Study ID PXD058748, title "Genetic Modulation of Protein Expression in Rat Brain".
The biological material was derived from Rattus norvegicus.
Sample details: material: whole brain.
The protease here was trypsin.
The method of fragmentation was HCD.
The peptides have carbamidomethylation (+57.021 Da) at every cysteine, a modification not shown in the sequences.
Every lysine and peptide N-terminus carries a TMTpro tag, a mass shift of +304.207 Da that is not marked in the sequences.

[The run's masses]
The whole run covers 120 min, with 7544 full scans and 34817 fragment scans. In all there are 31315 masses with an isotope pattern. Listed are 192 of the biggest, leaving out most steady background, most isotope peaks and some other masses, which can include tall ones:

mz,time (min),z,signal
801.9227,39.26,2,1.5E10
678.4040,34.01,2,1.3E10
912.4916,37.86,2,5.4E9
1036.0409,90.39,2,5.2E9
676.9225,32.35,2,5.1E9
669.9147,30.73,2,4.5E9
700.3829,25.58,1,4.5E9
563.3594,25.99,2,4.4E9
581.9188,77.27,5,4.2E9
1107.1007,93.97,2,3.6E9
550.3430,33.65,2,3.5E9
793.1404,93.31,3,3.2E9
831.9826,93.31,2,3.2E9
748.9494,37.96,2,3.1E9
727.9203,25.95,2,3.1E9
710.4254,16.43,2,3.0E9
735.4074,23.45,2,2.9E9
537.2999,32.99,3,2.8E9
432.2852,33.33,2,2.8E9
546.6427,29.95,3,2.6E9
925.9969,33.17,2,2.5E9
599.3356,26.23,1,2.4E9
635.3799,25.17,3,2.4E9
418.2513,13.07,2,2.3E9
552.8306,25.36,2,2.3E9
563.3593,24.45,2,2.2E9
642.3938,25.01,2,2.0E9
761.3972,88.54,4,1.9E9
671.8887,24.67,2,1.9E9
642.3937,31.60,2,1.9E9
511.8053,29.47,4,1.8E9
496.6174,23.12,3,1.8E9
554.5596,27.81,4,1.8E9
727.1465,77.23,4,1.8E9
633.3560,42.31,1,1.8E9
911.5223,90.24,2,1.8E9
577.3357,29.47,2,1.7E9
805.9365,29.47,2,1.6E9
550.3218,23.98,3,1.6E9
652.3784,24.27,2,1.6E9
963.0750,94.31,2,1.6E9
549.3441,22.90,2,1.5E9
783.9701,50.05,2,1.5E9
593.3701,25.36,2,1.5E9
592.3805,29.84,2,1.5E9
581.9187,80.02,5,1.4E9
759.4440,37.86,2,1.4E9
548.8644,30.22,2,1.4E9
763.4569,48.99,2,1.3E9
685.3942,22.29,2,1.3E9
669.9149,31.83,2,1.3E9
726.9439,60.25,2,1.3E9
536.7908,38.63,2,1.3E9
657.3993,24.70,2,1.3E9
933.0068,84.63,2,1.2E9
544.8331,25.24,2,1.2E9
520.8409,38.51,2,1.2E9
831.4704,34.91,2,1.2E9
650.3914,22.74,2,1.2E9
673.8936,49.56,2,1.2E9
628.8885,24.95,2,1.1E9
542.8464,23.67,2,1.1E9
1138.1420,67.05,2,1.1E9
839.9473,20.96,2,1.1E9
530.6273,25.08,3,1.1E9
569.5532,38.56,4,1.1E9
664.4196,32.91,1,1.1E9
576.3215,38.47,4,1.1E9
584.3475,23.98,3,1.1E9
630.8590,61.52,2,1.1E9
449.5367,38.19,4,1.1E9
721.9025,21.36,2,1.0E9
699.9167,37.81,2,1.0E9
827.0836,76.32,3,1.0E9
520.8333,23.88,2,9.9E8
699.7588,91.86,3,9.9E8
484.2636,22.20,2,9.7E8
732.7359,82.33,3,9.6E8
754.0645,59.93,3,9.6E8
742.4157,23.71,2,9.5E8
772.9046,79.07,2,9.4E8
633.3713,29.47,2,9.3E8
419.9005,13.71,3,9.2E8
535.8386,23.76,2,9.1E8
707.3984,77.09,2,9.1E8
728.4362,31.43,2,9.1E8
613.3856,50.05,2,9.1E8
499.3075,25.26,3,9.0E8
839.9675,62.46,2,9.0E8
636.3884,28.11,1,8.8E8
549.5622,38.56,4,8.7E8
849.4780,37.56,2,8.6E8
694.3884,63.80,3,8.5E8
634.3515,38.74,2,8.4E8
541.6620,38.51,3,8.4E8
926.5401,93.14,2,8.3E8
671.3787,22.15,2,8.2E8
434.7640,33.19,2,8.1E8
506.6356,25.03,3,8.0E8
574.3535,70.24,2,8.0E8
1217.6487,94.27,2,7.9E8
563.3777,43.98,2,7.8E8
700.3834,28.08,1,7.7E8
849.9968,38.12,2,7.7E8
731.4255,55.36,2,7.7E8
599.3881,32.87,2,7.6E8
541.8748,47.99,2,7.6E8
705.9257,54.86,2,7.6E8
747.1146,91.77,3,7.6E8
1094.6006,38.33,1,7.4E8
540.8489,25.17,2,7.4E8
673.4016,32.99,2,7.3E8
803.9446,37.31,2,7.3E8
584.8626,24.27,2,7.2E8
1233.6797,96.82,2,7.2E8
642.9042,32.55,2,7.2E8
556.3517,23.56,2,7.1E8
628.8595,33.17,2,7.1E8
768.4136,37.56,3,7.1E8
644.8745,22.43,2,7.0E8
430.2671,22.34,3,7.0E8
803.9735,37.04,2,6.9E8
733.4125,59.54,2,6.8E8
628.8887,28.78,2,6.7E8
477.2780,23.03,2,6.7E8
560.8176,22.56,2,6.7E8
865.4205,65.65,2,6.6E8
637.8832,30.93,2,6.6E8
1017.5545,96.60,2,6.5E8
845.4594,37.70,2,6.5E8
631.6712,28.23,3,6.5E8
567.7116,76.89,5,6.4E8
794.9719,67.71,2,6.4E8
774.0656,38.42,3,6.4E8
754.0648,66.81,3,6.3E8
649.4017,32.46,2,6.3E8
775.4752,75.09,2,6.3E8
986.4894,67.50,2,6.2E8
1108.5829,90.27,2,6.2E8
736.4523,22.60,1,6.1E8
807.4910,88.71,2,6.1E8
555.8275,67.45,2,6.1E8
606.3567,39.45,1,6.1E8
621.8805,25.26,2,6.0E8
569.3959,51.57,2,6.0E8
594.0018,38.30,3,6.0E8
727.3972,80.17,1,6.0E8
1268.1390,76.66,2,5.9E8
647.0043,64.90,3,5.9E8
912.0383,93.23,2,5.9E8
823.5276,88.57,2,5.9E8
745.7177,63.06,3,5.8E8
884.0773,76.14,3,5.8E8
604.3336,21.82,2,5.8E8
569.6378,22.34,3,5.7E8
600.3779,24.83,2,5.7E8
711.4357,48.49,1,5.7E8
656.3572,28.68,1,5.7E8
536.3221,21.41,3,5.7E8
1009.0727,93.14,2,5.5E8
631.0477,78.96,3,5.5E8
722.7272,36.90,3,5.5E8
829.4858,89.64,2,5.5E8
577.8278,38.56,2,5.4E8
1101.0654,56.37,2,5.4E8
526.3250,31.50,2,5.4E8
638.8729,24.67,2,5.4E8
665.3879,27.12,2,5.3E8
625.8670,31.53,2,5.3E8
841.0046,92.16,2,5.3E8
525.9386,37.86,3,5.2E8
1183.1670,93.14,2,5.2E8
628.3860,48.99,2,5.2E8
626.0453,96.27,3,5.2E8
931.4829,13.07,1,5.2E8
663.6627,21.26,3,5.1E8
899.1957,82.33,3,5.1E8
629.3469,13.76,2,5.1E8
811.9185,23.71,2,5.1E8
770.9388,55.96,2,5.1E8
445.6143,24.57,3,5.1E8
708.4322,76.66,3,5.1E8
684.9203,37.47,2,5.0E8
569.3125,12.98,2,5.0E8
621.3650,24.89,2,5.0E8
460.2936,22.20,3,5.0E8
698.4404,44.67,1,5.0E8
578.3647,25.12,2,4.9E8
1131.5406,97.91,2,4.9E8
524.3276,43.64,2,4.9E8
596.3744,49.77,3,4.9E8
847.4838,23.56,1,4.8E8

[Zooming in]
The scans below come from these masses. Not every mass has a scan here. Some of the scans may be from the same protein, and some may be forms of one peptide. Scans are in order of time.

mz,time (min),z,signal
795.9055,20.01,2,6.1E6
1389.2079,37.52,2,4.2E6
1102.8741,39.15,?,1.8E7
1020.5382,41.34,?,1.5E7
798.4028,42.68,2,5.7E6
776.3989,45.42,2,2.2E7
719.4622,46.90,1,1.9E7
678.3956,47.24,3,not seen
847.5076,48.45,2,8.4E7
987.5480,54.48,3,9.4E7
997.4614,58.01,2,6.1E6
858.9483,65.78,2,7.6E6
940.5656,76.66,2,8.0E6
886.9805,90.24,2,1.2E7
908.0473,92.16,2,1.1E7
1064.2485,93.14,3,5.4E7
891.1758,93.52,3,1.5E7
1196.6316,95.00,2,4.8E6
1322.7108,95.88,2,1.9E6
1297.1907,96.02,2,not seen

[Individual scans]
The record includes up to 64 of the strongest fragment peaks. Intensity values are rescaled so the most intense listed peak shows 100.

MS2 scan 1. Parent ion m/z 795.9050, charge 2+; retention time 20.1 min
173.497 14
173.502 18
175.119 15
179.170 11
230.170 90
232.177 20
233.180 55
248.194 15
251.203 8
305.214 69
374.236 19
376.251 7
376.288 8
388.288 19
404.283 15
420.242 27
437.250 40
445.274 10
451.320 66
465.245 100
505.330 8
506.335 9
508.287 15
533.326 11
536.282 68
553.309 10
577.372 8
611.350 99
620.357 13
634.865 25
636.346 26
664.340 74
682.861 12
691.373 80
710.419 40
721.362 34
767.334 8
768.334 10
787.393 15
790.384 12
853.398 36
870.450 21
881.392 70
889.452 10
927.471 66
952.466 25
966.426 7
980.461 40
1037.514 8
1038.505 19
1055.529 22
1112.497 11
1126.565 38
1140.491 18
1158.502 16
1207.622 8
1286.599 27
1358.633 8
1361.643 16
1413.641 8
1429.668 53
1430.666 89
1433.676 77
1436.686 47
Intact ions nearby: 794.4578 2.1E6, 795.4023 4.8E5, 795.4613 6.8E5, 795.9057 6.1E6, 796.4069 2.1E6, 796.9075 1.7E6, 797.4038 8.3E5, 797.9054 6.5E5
Top hit: CAQGCVCK
Certainty: 99%
From: Metallothionein-1 (Mt1, P02803)
Fragment assignments:
- 465.245: b1
- 611.350: y2
- 664.340: b3
- 881.392: b5
- 305.214: tag ion
- 536.282: b2
- 451.320: y1
- 927.471: y5
- 980.461: b6
- 710.419: y3
- 437.250: a1
- 1126.565: y7
- 853.398: a5
- 721.362: b4
- 636.346: a3
- 952.466: a6
- 1055.529: y6
- 870.450: y4
- 1038.505: y6-NH3
- 1140.491: b7
- 787.393: precursor-NH3++
- 508.287: a2
- 1112.497: a7

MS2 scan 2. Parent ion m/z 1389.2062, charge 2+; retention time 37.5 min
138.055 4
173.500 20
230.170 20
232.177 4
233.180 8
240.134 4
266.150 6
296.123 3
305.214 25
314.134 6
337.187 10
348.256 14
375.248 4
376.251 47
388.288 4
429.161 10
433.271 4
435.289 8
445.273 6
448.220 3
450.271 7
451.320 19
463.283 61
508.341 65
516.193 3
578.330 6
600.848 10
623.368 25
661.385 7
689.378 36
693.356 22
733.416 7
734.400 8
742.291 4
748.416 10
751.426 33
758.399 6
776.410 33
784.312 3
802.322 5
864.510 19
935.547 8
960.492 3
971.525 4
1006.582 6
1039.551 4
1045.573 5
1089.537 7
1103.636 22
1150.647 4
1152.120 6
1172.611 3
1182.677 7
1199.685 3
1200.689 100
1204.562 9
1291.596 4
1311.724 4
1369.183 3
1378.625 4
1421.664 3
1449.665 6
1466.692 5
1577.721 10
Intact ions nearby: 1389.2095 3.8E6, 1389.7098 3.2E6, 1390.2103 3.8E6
Top hit: ASPESPSEDSSAQPPAAIQDGK
Certainty: 99%
From: Cordon-bleu WH2 repeat protein-like 1 (Cobll1, A0ABK0LX00)
Fragment assignments:
- 1200.689: y9
- 508.341: y2
- 463.283: b2
- 376.251: b1
- 689.378: b4
- 751.426: y4
- 776.410: b5
- 623.368: y3
- 305.214: tag ion
- 1103.636: y8
- 451.320: y1
- 864.510: y5
- 348.256: a1
- 748.416: a5
- 429.161: internal-PSED
- 1577.721: b13
- 337.187: internal-PPAA
- 1204.562: b9
- 734.400: y4-NH3
- 935.547: y6
- 435.289: a2
- 733.416: y4-H2O
- 661.385: a4
- 1182.677: y9-H2O
- 1089.537: b8
- 450.271: internal-PPAAI
- 1006.582: y7
- 314.134: internal-SPE
- 445.273: b2-H2O
- 758.399: b5-H2O
- 266.150: internal-PPA
- 1449.665: b12
- 578.330: internal-PPAAIQ
- 1311.724: y10-NH3
- 1291.596: b10
- 1378.625: b11
- 240.134: internal-PAA
- 296.123: internal-SPE-H2O
- 1421.664: a12
- 516.193: internal-PSEDS
- 960.492: b7

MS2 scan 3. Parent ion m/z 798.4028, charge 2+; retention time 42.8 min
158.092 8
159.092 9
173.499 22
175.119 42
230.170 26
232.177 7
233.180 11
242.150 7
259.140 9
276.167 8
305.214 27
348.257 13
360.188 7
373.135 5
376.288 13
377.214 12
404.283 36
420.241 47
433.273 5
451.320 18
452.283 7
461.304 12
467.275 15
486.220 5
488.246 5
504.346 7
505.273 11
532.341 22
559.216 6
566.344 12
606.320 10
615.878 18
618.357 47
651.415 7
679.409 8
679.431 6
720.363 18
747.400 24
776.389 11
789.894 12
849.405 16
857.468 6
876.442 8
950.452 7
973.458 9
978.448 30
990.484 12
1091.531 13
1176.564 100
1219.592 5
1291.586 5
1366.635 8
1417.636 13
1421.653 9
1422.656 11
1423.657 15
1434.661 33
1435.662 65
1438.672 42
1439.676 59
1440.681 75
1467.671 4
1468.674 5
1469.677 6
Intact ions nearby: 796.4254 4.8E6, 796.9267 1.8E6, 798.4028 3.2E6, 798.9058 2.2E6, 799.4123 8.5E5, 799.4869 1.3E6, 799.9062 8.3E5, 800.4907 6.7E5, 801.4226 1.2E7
Top hit: DWNEELQTTR
Certainty: 99%
From: Clustered mitochondria protein homolog (Cluh, A0A0U1RRV5)
Fragment assignments:
- 1176.564: y9
- 420.241: b1
- 618.357: y5
- 175.119: y1
- 978.448: b5
- 305.214: tag ion
- 747.400: y6
- 720.363: b3
- 849.405: b4
- 1091.531: b6
- 789.894: precursor-NH3++
- 377.214: y3
- 990.484: y8
- 505.273: y4
- 606.320: b2
- 259.140: y2-NH3
- 973.458: y8-NH3
- 159.092: imm(W)
- 276.167: y2
- 158.092: y1-NH3
- 876.442: y7
- 360.188: y3-NH3
- 950.452: a5
- 242.150: internal-LQ
- 559.216: internal-WNEE
- 486.220: internal-NEEL
- 488.246: y4-NH3
- 373.135: internal-NEE
- 1219.592: b7

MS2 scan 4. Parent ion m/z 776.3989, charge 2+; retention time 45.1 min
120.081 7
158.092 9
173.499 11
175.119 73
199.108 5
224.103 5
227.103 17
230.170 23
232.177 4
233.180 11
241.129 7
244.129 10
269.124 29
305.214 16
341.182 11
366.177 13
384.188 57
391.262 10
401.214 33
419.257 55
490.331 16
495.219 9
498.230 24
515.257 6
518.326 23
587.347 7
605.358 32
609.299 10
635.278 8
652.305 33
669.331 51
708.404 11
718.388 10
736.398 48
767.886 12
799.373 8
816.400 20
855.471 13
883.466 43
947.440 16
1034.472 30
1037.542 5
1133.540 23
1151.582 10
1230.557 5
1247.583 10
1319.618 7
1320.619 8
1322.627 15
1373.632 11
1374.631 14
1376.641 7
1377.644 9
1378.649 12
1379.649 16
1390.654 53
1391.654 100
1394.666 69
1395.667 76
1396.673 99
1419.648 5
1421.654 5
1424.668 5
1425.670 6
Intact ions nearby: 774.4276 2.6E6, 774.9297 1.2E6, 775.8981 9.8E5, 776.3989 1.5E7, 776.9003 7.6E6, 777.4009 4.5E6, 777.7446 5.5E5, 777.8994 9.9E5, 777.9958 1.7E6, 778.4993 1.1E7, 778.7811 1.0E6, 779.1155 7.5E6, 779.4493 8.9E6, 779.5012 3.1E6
Top hit: NVSMFPGNPER
Certainty: 99%
From: Solute carrier family 12 member 5 (Slc12a5, Q63633)
Fragment assignments:
- 175.119: y1
- 384.188: y3-NH3
- 419.257: b1
- 669.331: y6
- 736.398: b4
- 883.466: b5
- 401.214: y3
- 652.305: y6-NH3
- 605.358: b3
- 1034.472: y9
- 269.124: internal-PGN
- 498.230: y4-NH3
- 1133.540: y10
- 518.326: b2
- 816.400: y7
- 227.103: internal-PE
- 490.331: a2
- 947.440: y8
- 305.214: tag ion
- 366.177: internal-PGNP
- 855.471: a5
- 767.886: precursor-NH3++
- 708.404: a4
- 391.262: a1
- 718.388: b4-H2O
- 1151.582: b8
- 495.219: internal-PGNPE
- 158.092: y1-NH3
- 799.373: y7-NH3
- 587.347: b3-H2O
- 120.081: imm(F)
- 515.257: y4
- 199.108: internal-PE-CO
- 1037.542: b7

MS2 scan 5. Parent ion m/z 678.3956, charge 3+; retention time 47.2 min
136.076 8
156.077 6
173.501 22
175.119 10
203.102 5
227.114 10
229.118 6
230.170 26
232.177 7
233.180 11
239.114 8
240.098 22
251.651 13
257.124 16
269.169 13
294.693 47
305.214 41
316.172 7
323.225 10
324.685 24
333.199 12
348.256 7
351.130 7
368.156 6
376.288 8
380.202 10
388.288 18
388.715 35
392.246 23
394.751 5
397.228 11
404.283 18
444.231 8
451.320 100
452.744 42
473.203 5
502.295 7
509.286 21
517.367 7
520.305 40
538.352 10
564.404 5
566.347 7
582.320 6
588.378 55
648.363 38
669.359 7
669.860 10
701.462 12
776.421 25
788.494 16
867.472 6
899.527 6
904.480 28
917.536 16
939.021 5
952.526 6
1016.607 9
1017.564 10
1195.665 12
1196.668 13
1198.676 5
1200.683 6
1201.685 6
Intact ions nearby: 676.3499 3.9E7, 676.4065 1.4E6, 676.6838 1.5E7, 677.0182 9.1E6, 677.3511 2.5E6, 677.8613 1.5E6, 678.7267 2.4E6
Top hit: SQQQQLVESLHK
Certainty: 99%
From: Nuclear pore complex protein Nup54 (Nup54, P70582)
Fragment assignments:
- 451.320: y1
- 588.378: y2
- 294.693: y2++
- 305.214: tag ion
- 520.305: b2
- 648.363: b3
- 904.480: b5
- 776.421: b4
- 392.246: b1
- 257.124: internal-QQ
- 917.536: y5
- 788.494: y4
- 701.462: y3
- 1017.564: b6
- 1016.607: y6
- 502.295: b2-H2O
- 229.118: internal-VE
- 899.527: y5-H2O
- 394.751: y4++

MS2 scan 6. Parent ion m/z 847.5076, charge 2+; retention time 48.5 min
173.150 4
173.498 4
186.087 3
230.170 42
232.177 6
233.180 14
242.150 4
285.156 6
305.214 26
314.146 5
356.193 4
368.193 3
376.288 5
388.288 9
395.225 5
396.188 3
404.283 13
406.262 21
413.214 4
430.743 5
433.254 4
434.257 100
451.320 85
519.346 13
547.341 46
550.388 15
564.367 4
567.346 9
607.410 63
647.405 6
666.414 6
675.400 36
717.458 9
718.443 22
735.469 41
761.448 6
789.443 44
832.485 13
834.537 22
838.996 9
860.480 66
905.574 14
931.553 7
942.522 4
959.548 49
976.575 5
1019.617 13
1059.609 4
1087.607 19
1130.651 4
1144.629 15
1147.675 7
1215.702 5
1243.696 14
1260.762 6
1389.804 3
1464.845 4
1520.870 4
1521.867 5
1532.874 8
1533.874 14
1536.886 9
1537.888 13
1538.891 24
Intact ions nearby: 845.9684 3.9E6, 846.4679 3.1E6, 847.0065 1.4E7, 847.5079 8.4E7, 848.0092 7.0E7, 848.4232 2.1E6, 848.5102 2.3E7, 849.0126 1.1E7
Top hit: EIQNAVQGVK
Certainty: 99%
From: Clusterin (Clu, P05371)
Fragment assignments:
- 434.257: b1
- 451.320: y1
- 860.480: b5
- 607.410: y3
- 959.548: b6
- 547.341: b2
- 789.443: b4
- 735.469: y4
- 675.400: b3
- 305.214: tag ion
- 834.537: y5
- 718.443: y4-NH3
- 406.262: a1
- 1087.607: b7
- 550.388: y2
- 1144.629: b8
- 905.574: y6
- 1243.696: b9
- 1019.617: y7
- 832.485: a5
- 519.346: a2
- 838.996: precursor-NH3++
- 717.458: y4-H2O
- 1147.675: y8
- 931.553: a6
- 761.448: a4
- 1260.762: y9
- 647.405: a3
- 285.156: internal-NAV
- 314.146: internal-QNA
- 1215.702: a9
- 242.150: internal-IQ
- 413.214: internal-QNAV
- 1130.651: y8-NH3
- 356.193: internal-IQN
- 1059.609: a7
- 942.522: b6-NH3
- 186.087: internal-NA

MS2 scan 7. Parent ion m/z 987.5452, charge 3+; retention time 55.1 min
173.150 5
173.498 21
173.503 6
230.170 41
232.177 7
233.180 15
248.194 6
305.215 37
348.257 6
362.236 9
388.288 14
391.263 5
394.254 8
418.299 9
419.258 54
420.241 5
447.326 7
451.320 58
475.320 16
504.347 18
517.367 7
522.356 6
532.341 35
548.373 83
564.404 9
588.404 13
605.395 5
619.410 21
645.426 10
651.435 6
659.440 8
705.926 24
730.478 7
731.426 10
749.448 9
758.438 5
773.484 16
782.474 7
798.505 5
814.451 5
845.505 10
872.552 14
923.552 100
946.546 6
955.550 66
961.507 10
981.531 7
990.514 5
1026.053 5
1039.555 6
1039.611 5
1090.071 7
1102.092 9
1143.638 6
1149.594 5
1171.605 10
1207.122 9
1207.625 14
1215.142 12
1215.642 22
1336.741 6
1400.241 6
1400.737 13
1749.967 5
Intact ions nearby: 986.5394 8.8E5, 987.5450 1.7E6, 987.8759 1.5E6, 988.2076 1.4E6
Top hit: NLPESLNNGRPQPAEGVTYAPK
Certainty: 90%
From: Methionyl-tRNA formyltransferase, mitochondrial (Mtfmt, Q5I0C5)
Fragment assignments:
- 548.373: y2
- 451.320: y1
- 419.258: b1
- 305.215: tag ion
- 532.341: b2
- 1215.642: y20++ isotope
- 619.410: y3
- 504.347: a2
- 1207.625: b20++ isotope
- 1215.142: y20++
- 961.507: b15++
- 1171.605: b19++
- 1102.092: y18++
- 1207.122: b20++
- 782.474: y4
- 1090.071: b18++
- 981.531: precursor-H2O+++
- 1336.741: y10
- 1039.555: b17++
- 758.438: b4
- 1039.611: y7
- 391.263: a1
Probably co-isolated: GILAADESVGSM(+15.99)AK, charge 2, m/z 987.05; its peaks: b2 475.320, y2 522.356, b3 588.404, b4 659.440, b5 730.478, b6 845.505

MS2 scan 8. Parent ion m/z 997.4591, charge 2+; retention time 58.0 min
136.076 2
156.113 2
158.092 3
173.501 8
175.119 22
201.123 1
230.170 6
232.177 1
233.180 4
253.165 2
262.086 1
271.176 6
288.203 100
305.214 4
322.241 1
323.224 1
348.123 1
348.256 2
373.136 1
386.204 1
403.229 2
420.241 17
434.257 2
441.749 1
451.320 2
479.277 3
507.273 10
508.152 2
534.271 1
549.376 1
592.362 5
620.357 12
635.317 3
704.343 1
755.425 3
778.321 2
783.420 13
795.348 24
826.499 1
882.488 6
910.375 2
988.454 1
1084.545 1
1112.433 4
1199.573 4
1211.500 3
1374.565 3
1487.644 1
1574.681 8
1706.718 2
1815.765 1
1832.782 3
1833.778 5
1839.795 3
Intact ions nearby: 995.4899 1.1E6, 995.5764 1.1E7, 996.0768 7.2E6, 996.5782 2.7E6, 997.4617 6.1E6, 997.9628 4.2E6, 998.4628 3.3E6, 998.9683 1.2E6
Top hit: DSLYVDSDCTMDIR
Certainty: 99%
From: Profilin-2 (Pfn2, Q9EPC6)
Fragment assignments:
- 288.203: y2
- 795.348: y6
- 175.119: y1
- 420.241: b1
- 783.420: b4
- 620.357: b3
- 507.273: b2
- 1574.681: y13
- 882.488: b5
- 271.176: y2-NH3
- 592.362: a3
- 305.214: tag ion
- 1199.573: b8
- 1112.433: y9
- 1374.565: y11
- 158.092: y1-NH3
- 755.425: a4
- 1211.500: y10
- 635.317: y5
- 479.277: a2
- 910.375: y7
- 508.152: internal-DCTM
- 403.229: y3
- 136.076: imm(Y)
- 1706.718: b12
- 778.321: y6-NH3
- 386.204: y3-NH3
- 988.454: precursor-H2O++
- 201.123: internal-SL
- 1487.644: y12
- 348.123: internal-TMD
- 262.086: internal-CT
- 1084.545: b7
- 534.271: y4

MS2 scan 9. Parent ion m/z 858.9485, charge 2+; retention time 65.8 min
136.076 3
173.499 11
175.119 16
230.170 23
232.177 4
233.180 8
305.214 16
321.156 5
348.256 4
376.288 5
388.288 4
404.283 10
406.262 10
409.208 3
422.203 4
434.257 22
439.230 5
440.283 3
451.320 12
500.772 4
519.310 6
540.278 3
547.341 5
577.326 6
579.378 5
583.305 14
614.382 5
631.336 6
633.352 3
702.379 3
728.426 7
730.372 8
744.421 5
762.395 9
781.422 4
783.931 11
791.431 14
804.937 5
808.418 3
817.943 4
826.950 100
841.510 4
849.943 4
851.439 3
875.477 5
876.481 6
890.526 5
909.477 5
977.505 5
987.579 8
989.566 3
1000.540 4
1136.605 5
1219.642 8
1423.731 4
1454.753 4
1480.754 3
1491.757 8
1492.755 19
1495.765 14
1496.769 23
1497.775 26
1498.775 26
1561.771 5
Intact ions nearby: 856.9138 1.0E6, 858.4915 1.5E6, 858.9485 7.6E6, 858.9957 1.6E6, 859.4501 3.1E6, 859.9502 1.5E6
Top hit: EM(+15.99)NIQQLTTYR
Certainty: 90%
From: Calretinin (Calb2, P47728)
Fragment assignments:
- 826.950: precursor-CH4SO++
- 434.257: b1
- 175.119: y1
- 305.214: tag ion
- 406.262: a1
- 1219.642: y10-CH4SO
- 631.336: b3-CH4SO
- 439.230: y3
- 744.421: b4-CH4SO
- 909.477: y7
- 1136.605: y9
- 321.156: y2-NH3
- 1000.540: b6-CH4SO
- 781.422: y6
- 849.943: precursor-H2O++
- 422.203: y3-NH3
- 540.278: y4
- 136.076: imm(Y)
- 808.418: b4

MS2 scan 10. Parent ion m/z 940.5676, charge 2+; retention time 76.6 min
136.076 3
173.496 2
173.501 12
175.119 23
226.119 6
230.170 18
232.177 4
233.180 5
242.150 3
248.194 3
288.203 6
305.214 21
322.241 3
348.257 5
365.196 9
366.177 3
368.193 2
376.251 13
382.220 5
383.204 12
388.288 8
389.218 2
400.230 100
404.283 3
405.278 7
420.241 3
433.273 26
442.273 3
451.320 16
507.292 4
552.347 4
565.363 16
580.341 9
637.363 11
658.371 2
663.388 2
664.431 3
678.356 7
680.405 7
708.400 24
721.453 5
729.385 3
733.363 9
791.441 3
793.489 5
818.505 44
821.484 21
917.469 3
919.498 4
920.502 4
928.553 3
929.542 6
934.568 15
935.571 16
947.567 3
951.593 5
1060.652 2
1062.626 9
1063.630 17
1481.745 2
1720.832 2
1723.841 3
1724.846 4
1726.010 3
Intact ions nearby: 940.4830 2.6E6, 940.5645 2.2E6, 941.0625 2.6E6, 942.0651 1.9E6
Top hit: QFGALLQPGVNK
Certainty: 99%
From: Potassium/sodium hyperpolarization-activated cyclic nucleotide-gated channel 2 (Hcn2, Q9JKA9)
Fragment assignments:
- 818.505: y5
- 433.273: b1
- 708.400: b4
- 821.484: b5
- 305.214: tag ion
- 565.363: y2
- 451.320: y1
- 935.571: b6 isotope
- 934.568: b6
- 637.363: b3
- 1062.626: b7
- 580.341: b2
- 405.278: a1
- 680.405: a4
- 929.542: y6-NH3
- 793.489: a5
- 721.453: y4
- 552.347: a2
- 664.431: y3
- 242.150: internal-GAL
- 368.193: internal-PGVN
- 389.218: internal-FGAL
Probably co-isolated: AMGNLQIDFADPQR, charge 2, m/z 940.49; its peaks: y1 175.119, y3 400.230, b2 507.292, b4 678.356, y6 733.363, b5 791.441, b6 919.498

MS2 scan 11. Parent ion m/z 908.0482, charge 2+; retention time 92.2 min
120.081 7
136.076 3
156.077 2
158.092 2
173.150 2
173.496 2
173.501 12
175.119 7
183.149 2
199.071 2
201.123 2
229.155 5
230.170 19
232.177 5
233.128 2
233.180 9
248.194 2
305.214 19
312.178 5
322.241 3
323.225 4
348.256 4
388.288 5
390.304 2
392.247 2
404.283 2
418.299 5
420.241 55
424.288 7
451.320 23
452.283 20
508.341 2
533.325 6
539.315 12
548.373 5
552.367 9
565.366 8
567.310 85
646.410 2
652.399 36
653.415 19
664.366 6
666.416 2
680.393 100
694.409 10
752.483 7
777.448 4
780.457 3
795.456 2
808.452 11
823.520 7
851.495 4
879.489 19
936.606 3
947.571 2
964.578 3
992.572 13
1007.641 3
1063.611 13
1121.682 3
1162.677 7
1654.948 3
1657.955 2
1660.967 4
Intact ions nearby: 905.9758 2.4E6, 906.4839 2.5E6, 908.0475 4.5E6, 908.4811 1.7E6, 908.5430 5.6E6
Top hit: FLENALAVTTK
Certainty: 99%
From: Clustered mitochondria protein homolog (Cluh, A0A0U1RRV5)
Fragment assignments:
- 451.320: y1
- 452.283: b1
- 305.214: tag ion
- 879.489: b5
- 653.415: y3
- 1063.611: b7
- 992.572: b6
- 808.452: b4
- 694.409: b3
- 552.367: y2
- 565.366: b2
- 823.520: y5
- 752.483: y4
- 120.081: imm(F)
- 1162.677: b8
- 424.288: a1
- 851.495: a5
- 936.606: y6
- 780.457: a4
- 1007.641: y7
- 1121.682: y8
- 964.578: a6
- 666.416: a3

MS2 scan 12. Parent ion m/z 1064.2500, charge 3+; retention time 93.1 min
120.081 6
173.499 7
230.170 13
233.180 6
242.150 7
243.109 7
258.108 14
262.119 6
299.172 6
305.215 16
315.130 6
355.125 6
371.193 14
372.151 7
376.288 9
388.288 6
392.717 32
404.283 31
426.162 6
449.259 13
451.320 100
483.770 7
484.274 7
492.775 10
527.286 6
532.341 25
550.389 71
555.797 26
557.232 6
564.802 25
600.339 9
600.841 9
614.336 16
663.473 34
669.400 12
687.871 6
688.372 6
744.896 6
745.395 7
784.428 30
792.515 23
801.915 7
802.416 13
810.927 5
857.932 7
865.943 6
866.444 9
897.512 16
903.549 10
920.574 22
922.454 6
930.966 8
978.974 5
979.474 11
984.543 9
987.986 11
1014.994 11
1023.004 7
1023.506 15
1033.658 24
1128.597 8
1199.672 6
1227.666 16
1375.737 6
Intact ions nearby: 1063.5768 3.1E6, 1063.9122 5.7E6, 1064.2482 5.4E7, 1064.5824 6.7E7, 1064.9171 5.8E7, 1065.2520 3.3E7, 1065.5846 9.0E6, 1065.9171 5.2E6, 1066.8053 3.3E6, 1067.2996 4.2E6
Top hit: VQHDLSSGVFNNQENAIIQEIVK
Certainty: 99%
From: Potassium/sodium hyperpolarization-activated cyclic nucleotide-gated channel 2 (Hcn2, Q9JKA9)
Fragment assignments:
- 451.320: y1
- 550.389: y2
- 663.473: y3
- 392.717: b4++
- 404.283: b1
- 784.428: b4
- 555.797: b8-H2O++
- 532.341: b2
- 564.802: b8++
- 1033.658: y6
- 792.515: y4
- 920.574: y5
- 305.215: tag ion
- 614.336: b9++
- 897.512: b5
- 1227.666: b9
- 1023.506: b16++ isotope
- 371.193: internal-IQE
- 258.108: internal-QE
- 449.259: b5++
- 802.416: b12++ isotope
- 669.400: b3
- 979.474: b15-NH3++ isotope
- 492.775: b6++
- 903.549: y5-NH3
- 984.543: b6
- 866.444: b13++ isotope
- 376.288: a1
- 1128.597: b8
- 745.395: b11++ isotope
- 801.915: b12++
- 372.151: internal-NQE
- 484.274: internal-IIQE
- 243.109: internal-NQ
- 242.150: internal-IQ
- 1023.004: b16++
- 483.770: b6-H2O++
- 688.372: b10++ isotope
- 262.119: internal-FN
- 744.896: b11++
- 120.081: imm(F)
- 527.286: b7-H2O++
- 865.943: b13++
- 687.871: b10++
- 315.130: internal-ENA
- 1199.672: a9
- 299.172: internal-NAI
- 978.974: b15-NH3++

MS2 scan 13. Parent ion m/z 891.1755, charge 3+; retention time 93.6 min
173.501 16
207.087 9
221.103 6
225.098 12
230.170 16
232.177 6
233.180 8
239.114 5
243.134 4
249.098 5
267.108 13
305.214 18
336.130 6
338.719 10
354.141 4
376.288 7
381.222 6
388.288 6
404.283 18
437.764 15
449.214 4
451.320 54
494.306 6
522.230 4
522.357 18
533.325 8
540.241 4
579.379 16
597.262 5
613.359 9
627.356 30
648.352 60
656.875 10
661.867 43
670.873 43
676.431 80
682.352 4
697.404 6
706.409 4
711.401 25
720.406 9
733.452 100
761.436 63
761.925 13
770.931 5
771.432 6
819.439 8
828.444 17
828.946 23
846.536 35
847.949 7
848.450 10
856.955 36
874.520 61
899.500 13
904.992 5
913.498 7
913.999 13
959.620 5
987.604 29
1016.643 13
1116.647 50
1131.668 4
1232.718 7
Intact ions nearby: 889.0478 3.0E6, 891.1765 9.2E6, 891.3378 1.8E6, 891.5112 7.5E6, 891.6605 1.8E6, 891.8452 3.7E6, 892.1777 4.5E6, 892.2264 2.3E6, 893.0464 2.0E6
Top hit: VEDIILEHSVTDGLLGPGAK
Certainty: 99%
From: Tetraspanin (Tspan15, B0BN23)
Fragment assignments:
- 733.452: y5
- 676.431: y4
- 761.436: b4
- 874.520: b5
- 648.352: b3
- 451.320: y1
- 1116.647: b7
- 670.873: b9++
- 661.867: b9-H2O++
- 856.955: b13++
- 846.536: y6
- 627.356: b8++
- 987.604: b6
- 711.401: b10-H2O++
- 828.946: b12++ isotope
- 522.357: y2
- 305.214: tag ion
- 404.283: b1
- 828.444: b12++
- 579.379: y3
- 1016.643: y8
- 761.925: b11-H2O++
- 267.108: internal-EH
- 913.999: b14++ isotope
- 899.500: y15++
- 225.098: internal-HS
- 338.719: y4++
- 848.450: b13-H2O++ isotope
- 720.406: b10++
- 207.087: internal-HS-H2O
- 533.325: b2
- 819.439: b12-H2O++
- 376.288: a1
- 913.498: b14++
- 847.949: b13-H2O++
- 1232.718: y10
- 771.432: b11++ isotope
- 336.130: internal-EHS-H2O
- 249.098: internal-EH-H2O
- 770.931: b11++
- 959.620: y7
- 239.114: internal-EH-CO
- 243.134: internal-LE
- 354.141: internal-EHS
- 1131.668: y9

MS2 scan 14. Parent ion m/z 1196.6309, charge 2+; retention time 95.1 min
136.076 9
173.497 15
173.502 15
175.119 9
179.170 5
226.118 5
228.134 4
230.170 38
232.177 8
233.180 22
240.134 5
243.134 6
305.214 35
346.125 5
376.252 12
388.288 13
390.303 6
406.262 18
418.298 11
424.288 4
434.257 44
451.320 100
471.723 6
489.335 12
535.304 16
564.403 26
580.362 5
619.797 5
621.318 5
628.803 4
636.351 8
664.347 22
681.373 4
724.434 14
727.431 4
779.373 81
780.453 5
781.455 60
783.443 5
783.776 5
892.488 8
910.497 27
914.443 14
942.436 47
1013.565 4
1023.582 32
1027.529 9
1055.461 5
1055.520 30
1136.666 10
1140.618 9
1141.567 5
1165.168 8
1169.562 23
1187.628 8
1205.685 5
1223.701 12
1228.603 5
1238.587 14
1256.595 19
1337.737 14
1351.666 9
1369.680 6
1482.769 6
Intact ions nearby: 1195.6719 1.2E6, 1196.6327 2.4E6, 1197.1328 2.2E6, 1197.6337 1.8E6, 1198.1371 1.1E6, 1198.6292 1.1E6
Top hit: ETEDYLNSLLEGCLK
Certainty: 99%
From: Consortin, connexin sorting protein (Cnst, A0A8I5ZKG8)
Fragment assignments:
- 451.320: y1
- 779.373: b4
- 781.455: y4
- 942.436: b5
- 434.257: b1
- 305.214: tag ion
- 1023.582: y6
- 1055.520: b6
- 910.497: y5
- 564.403: y2
- 1169.562: b7
- 664.347: b3
- 1256.595: b8
- 406.262: a1
- 535.304: b2
- 1337.737: y9
- 914.443: a5
- 724.434: y3
- 1238.587: b8-H2O
- 1223.701: y8
- 1136.666: y7
- 1351.666: b9-H2O
- 136.076: imm(Y)
- 1027.529: a6
- 892.488: y5-H2O
- 636.351: a3
- 1187.628: precursor-H2O++
- 243.134: internal-LE
- 1482.769: b10
- 1369.680: b9
- 346.125: internal-TED
- 1228.603: a8
- 1205.685: y8-H2O
- 1141.567: a7
- 228.134: internal-LN

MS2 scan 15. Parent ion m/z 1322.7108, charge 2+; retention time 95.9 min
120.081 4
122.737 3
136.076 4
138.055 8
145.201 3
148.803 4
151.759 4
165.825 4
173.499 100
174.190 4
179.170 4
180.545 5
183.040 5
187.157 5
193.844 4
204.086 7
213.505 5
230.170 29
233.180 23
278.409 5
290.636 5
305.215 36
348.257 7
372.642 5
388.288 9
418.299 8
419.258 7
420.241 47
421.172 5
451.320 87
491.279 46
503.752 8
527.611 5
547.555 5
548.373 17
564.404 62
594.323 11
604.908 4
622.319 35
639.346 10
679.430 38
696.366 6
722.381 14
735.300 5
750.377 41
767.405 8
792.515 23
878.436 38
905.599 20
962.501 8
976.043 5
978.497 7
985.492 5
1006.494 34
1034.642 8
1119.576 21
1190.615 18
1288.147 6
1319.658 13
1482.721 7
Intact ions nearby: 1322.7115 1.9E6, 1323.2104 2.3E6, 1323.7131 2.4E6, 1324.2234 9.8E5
Top hit: DAMQQQLAEYQELLDIK
Certainty: 99%
From: Lamin B2 (Lmnb2, D3ZLC1)
Fragment assignments:
- 451.320: y1
- 564.404: y2
- 420.241: b1
- 491.279: b2
- 750.377: b4
- 679.430: y3
- 878.436: b5
- 305.215: tag ion
- 622.319: b3
- 1006.494: b6
- 792.515: y4
- 1119.576: b7
- 905.599: y5
- 1190.615: b8
- 722.381: a4
- 1319.658: b9
- 594.323: a3
- 1034.642: y6
- 1482.721: b10
- 978.497: a6
- 421.172: internal-EYQ
- 136.076: imm(Y)

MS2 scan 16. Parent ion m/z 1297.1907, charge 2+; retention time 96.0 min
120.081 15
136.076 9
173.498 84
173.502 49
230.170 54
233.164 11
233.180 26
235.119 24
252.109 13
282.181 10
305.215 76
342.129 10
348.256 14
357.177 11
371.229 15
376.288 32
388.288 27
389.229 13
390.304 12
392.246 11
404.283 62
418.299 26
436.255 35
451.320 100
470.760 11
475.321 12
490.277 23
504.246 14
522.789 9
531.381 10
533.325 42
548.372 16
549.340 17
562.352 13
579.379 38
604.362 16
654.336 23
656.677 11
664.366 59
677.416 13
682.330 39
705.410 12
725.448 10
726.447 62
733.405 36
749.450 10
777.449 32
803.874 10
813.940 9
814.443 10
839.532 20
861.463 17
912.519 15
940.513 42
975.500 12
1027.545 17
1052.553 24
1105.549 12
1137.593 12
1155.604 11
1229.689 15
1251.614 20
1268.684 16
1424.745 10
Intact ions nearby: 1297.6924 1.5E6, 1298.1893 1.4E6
Top hit: VEAEQNEFIDQFIFQK
Certainty: 99%
From: Intraflagellar transport 20 (Ift20, D3ZSV1)
Fragment assignments:
- 451.320: y1
- 305.215: tag ion
- 726.447: y3
- 404.283: b1
- 533.325: b2
- 579.379: y2
- 733.405: b4
- 376.288: a1
- 839.532: y4
- 1251.614: b8
- 861.463: b5
- 604.362: b3
- 1229.689: y7
- 120.081: imm(F)
- 504.246: internal-NEFI
- 562.352: y2-NH3
- 975.500: b6
- 705.410: a4
- 357.177: internal-IDQ

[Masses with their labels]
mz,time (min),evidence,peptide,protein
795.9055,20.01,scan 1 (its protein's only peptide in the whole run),CAQGCVCK,Mt1 (rests on one peptide)
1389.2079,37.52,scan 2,ASPESPSEDSSAQPPAAIQDGK,Cobll1
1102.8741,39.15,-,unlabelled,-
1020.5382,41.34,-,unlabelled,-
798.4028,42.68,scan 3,DWNEELQTTR,Cluh
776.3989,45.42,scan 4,NVSMFPGNPER,Slc12a5
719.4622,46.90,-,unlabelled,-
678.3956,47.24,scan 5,SQQQQLVESLHK,Nup54
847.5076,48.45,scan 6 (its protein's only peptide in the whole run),EIQNAVQGVK,Clu (rests on one peptide)
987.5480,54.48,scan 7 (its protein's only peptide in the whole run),NLPESLNNGRPQPAEGVTYAPK,Mtfmt (rests on one peptide)
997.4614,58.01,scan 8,DSLYVDSDCTMDIR,Pfn2
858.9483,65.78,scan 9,EM(+15.99)NIQQLTTYR,Calb2
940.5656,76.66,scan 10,QFGALLQPGVNK,Hcn2
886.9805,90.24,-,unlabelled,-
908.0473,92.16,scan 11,FLENALAVTTK,Cluh
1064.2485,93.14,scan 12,VQHDLSSGVFNNQENAIIQEIVK,Hcn2
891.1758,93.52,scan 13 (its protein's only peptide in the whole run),VEDIILEHSVTDGLLGPGAK,Tspan15 (rests on one peptide)
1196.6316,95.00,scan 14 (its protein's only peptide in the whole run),ETEDYLNSLLEGCLK,Cnst (rests on one peptide)
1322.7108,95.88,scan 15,DAMQQQLAEYQELLDIK,Lmnb2
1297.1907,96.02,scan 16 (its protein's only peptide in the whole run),VEAEQNEFIDQFIFQK,Ift20 (rests on one peptide)

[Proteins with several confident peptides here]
- Scans 3 and 11: 2 peptides of Clustered mitochondria protein homolog (Cluh, A0A0U1RRV5). These scans cover residues 394-403 and 1166-1176 of its 1349 residues.
- Scans 10 and 12: 2 peptides of Potassium/sodium hyperpolarization-activated cyclic nucleotide-gated channel 2 (Hcn2, Q9JKA9). These scans cover residues 139-150 and 647-669 of its 863 residues.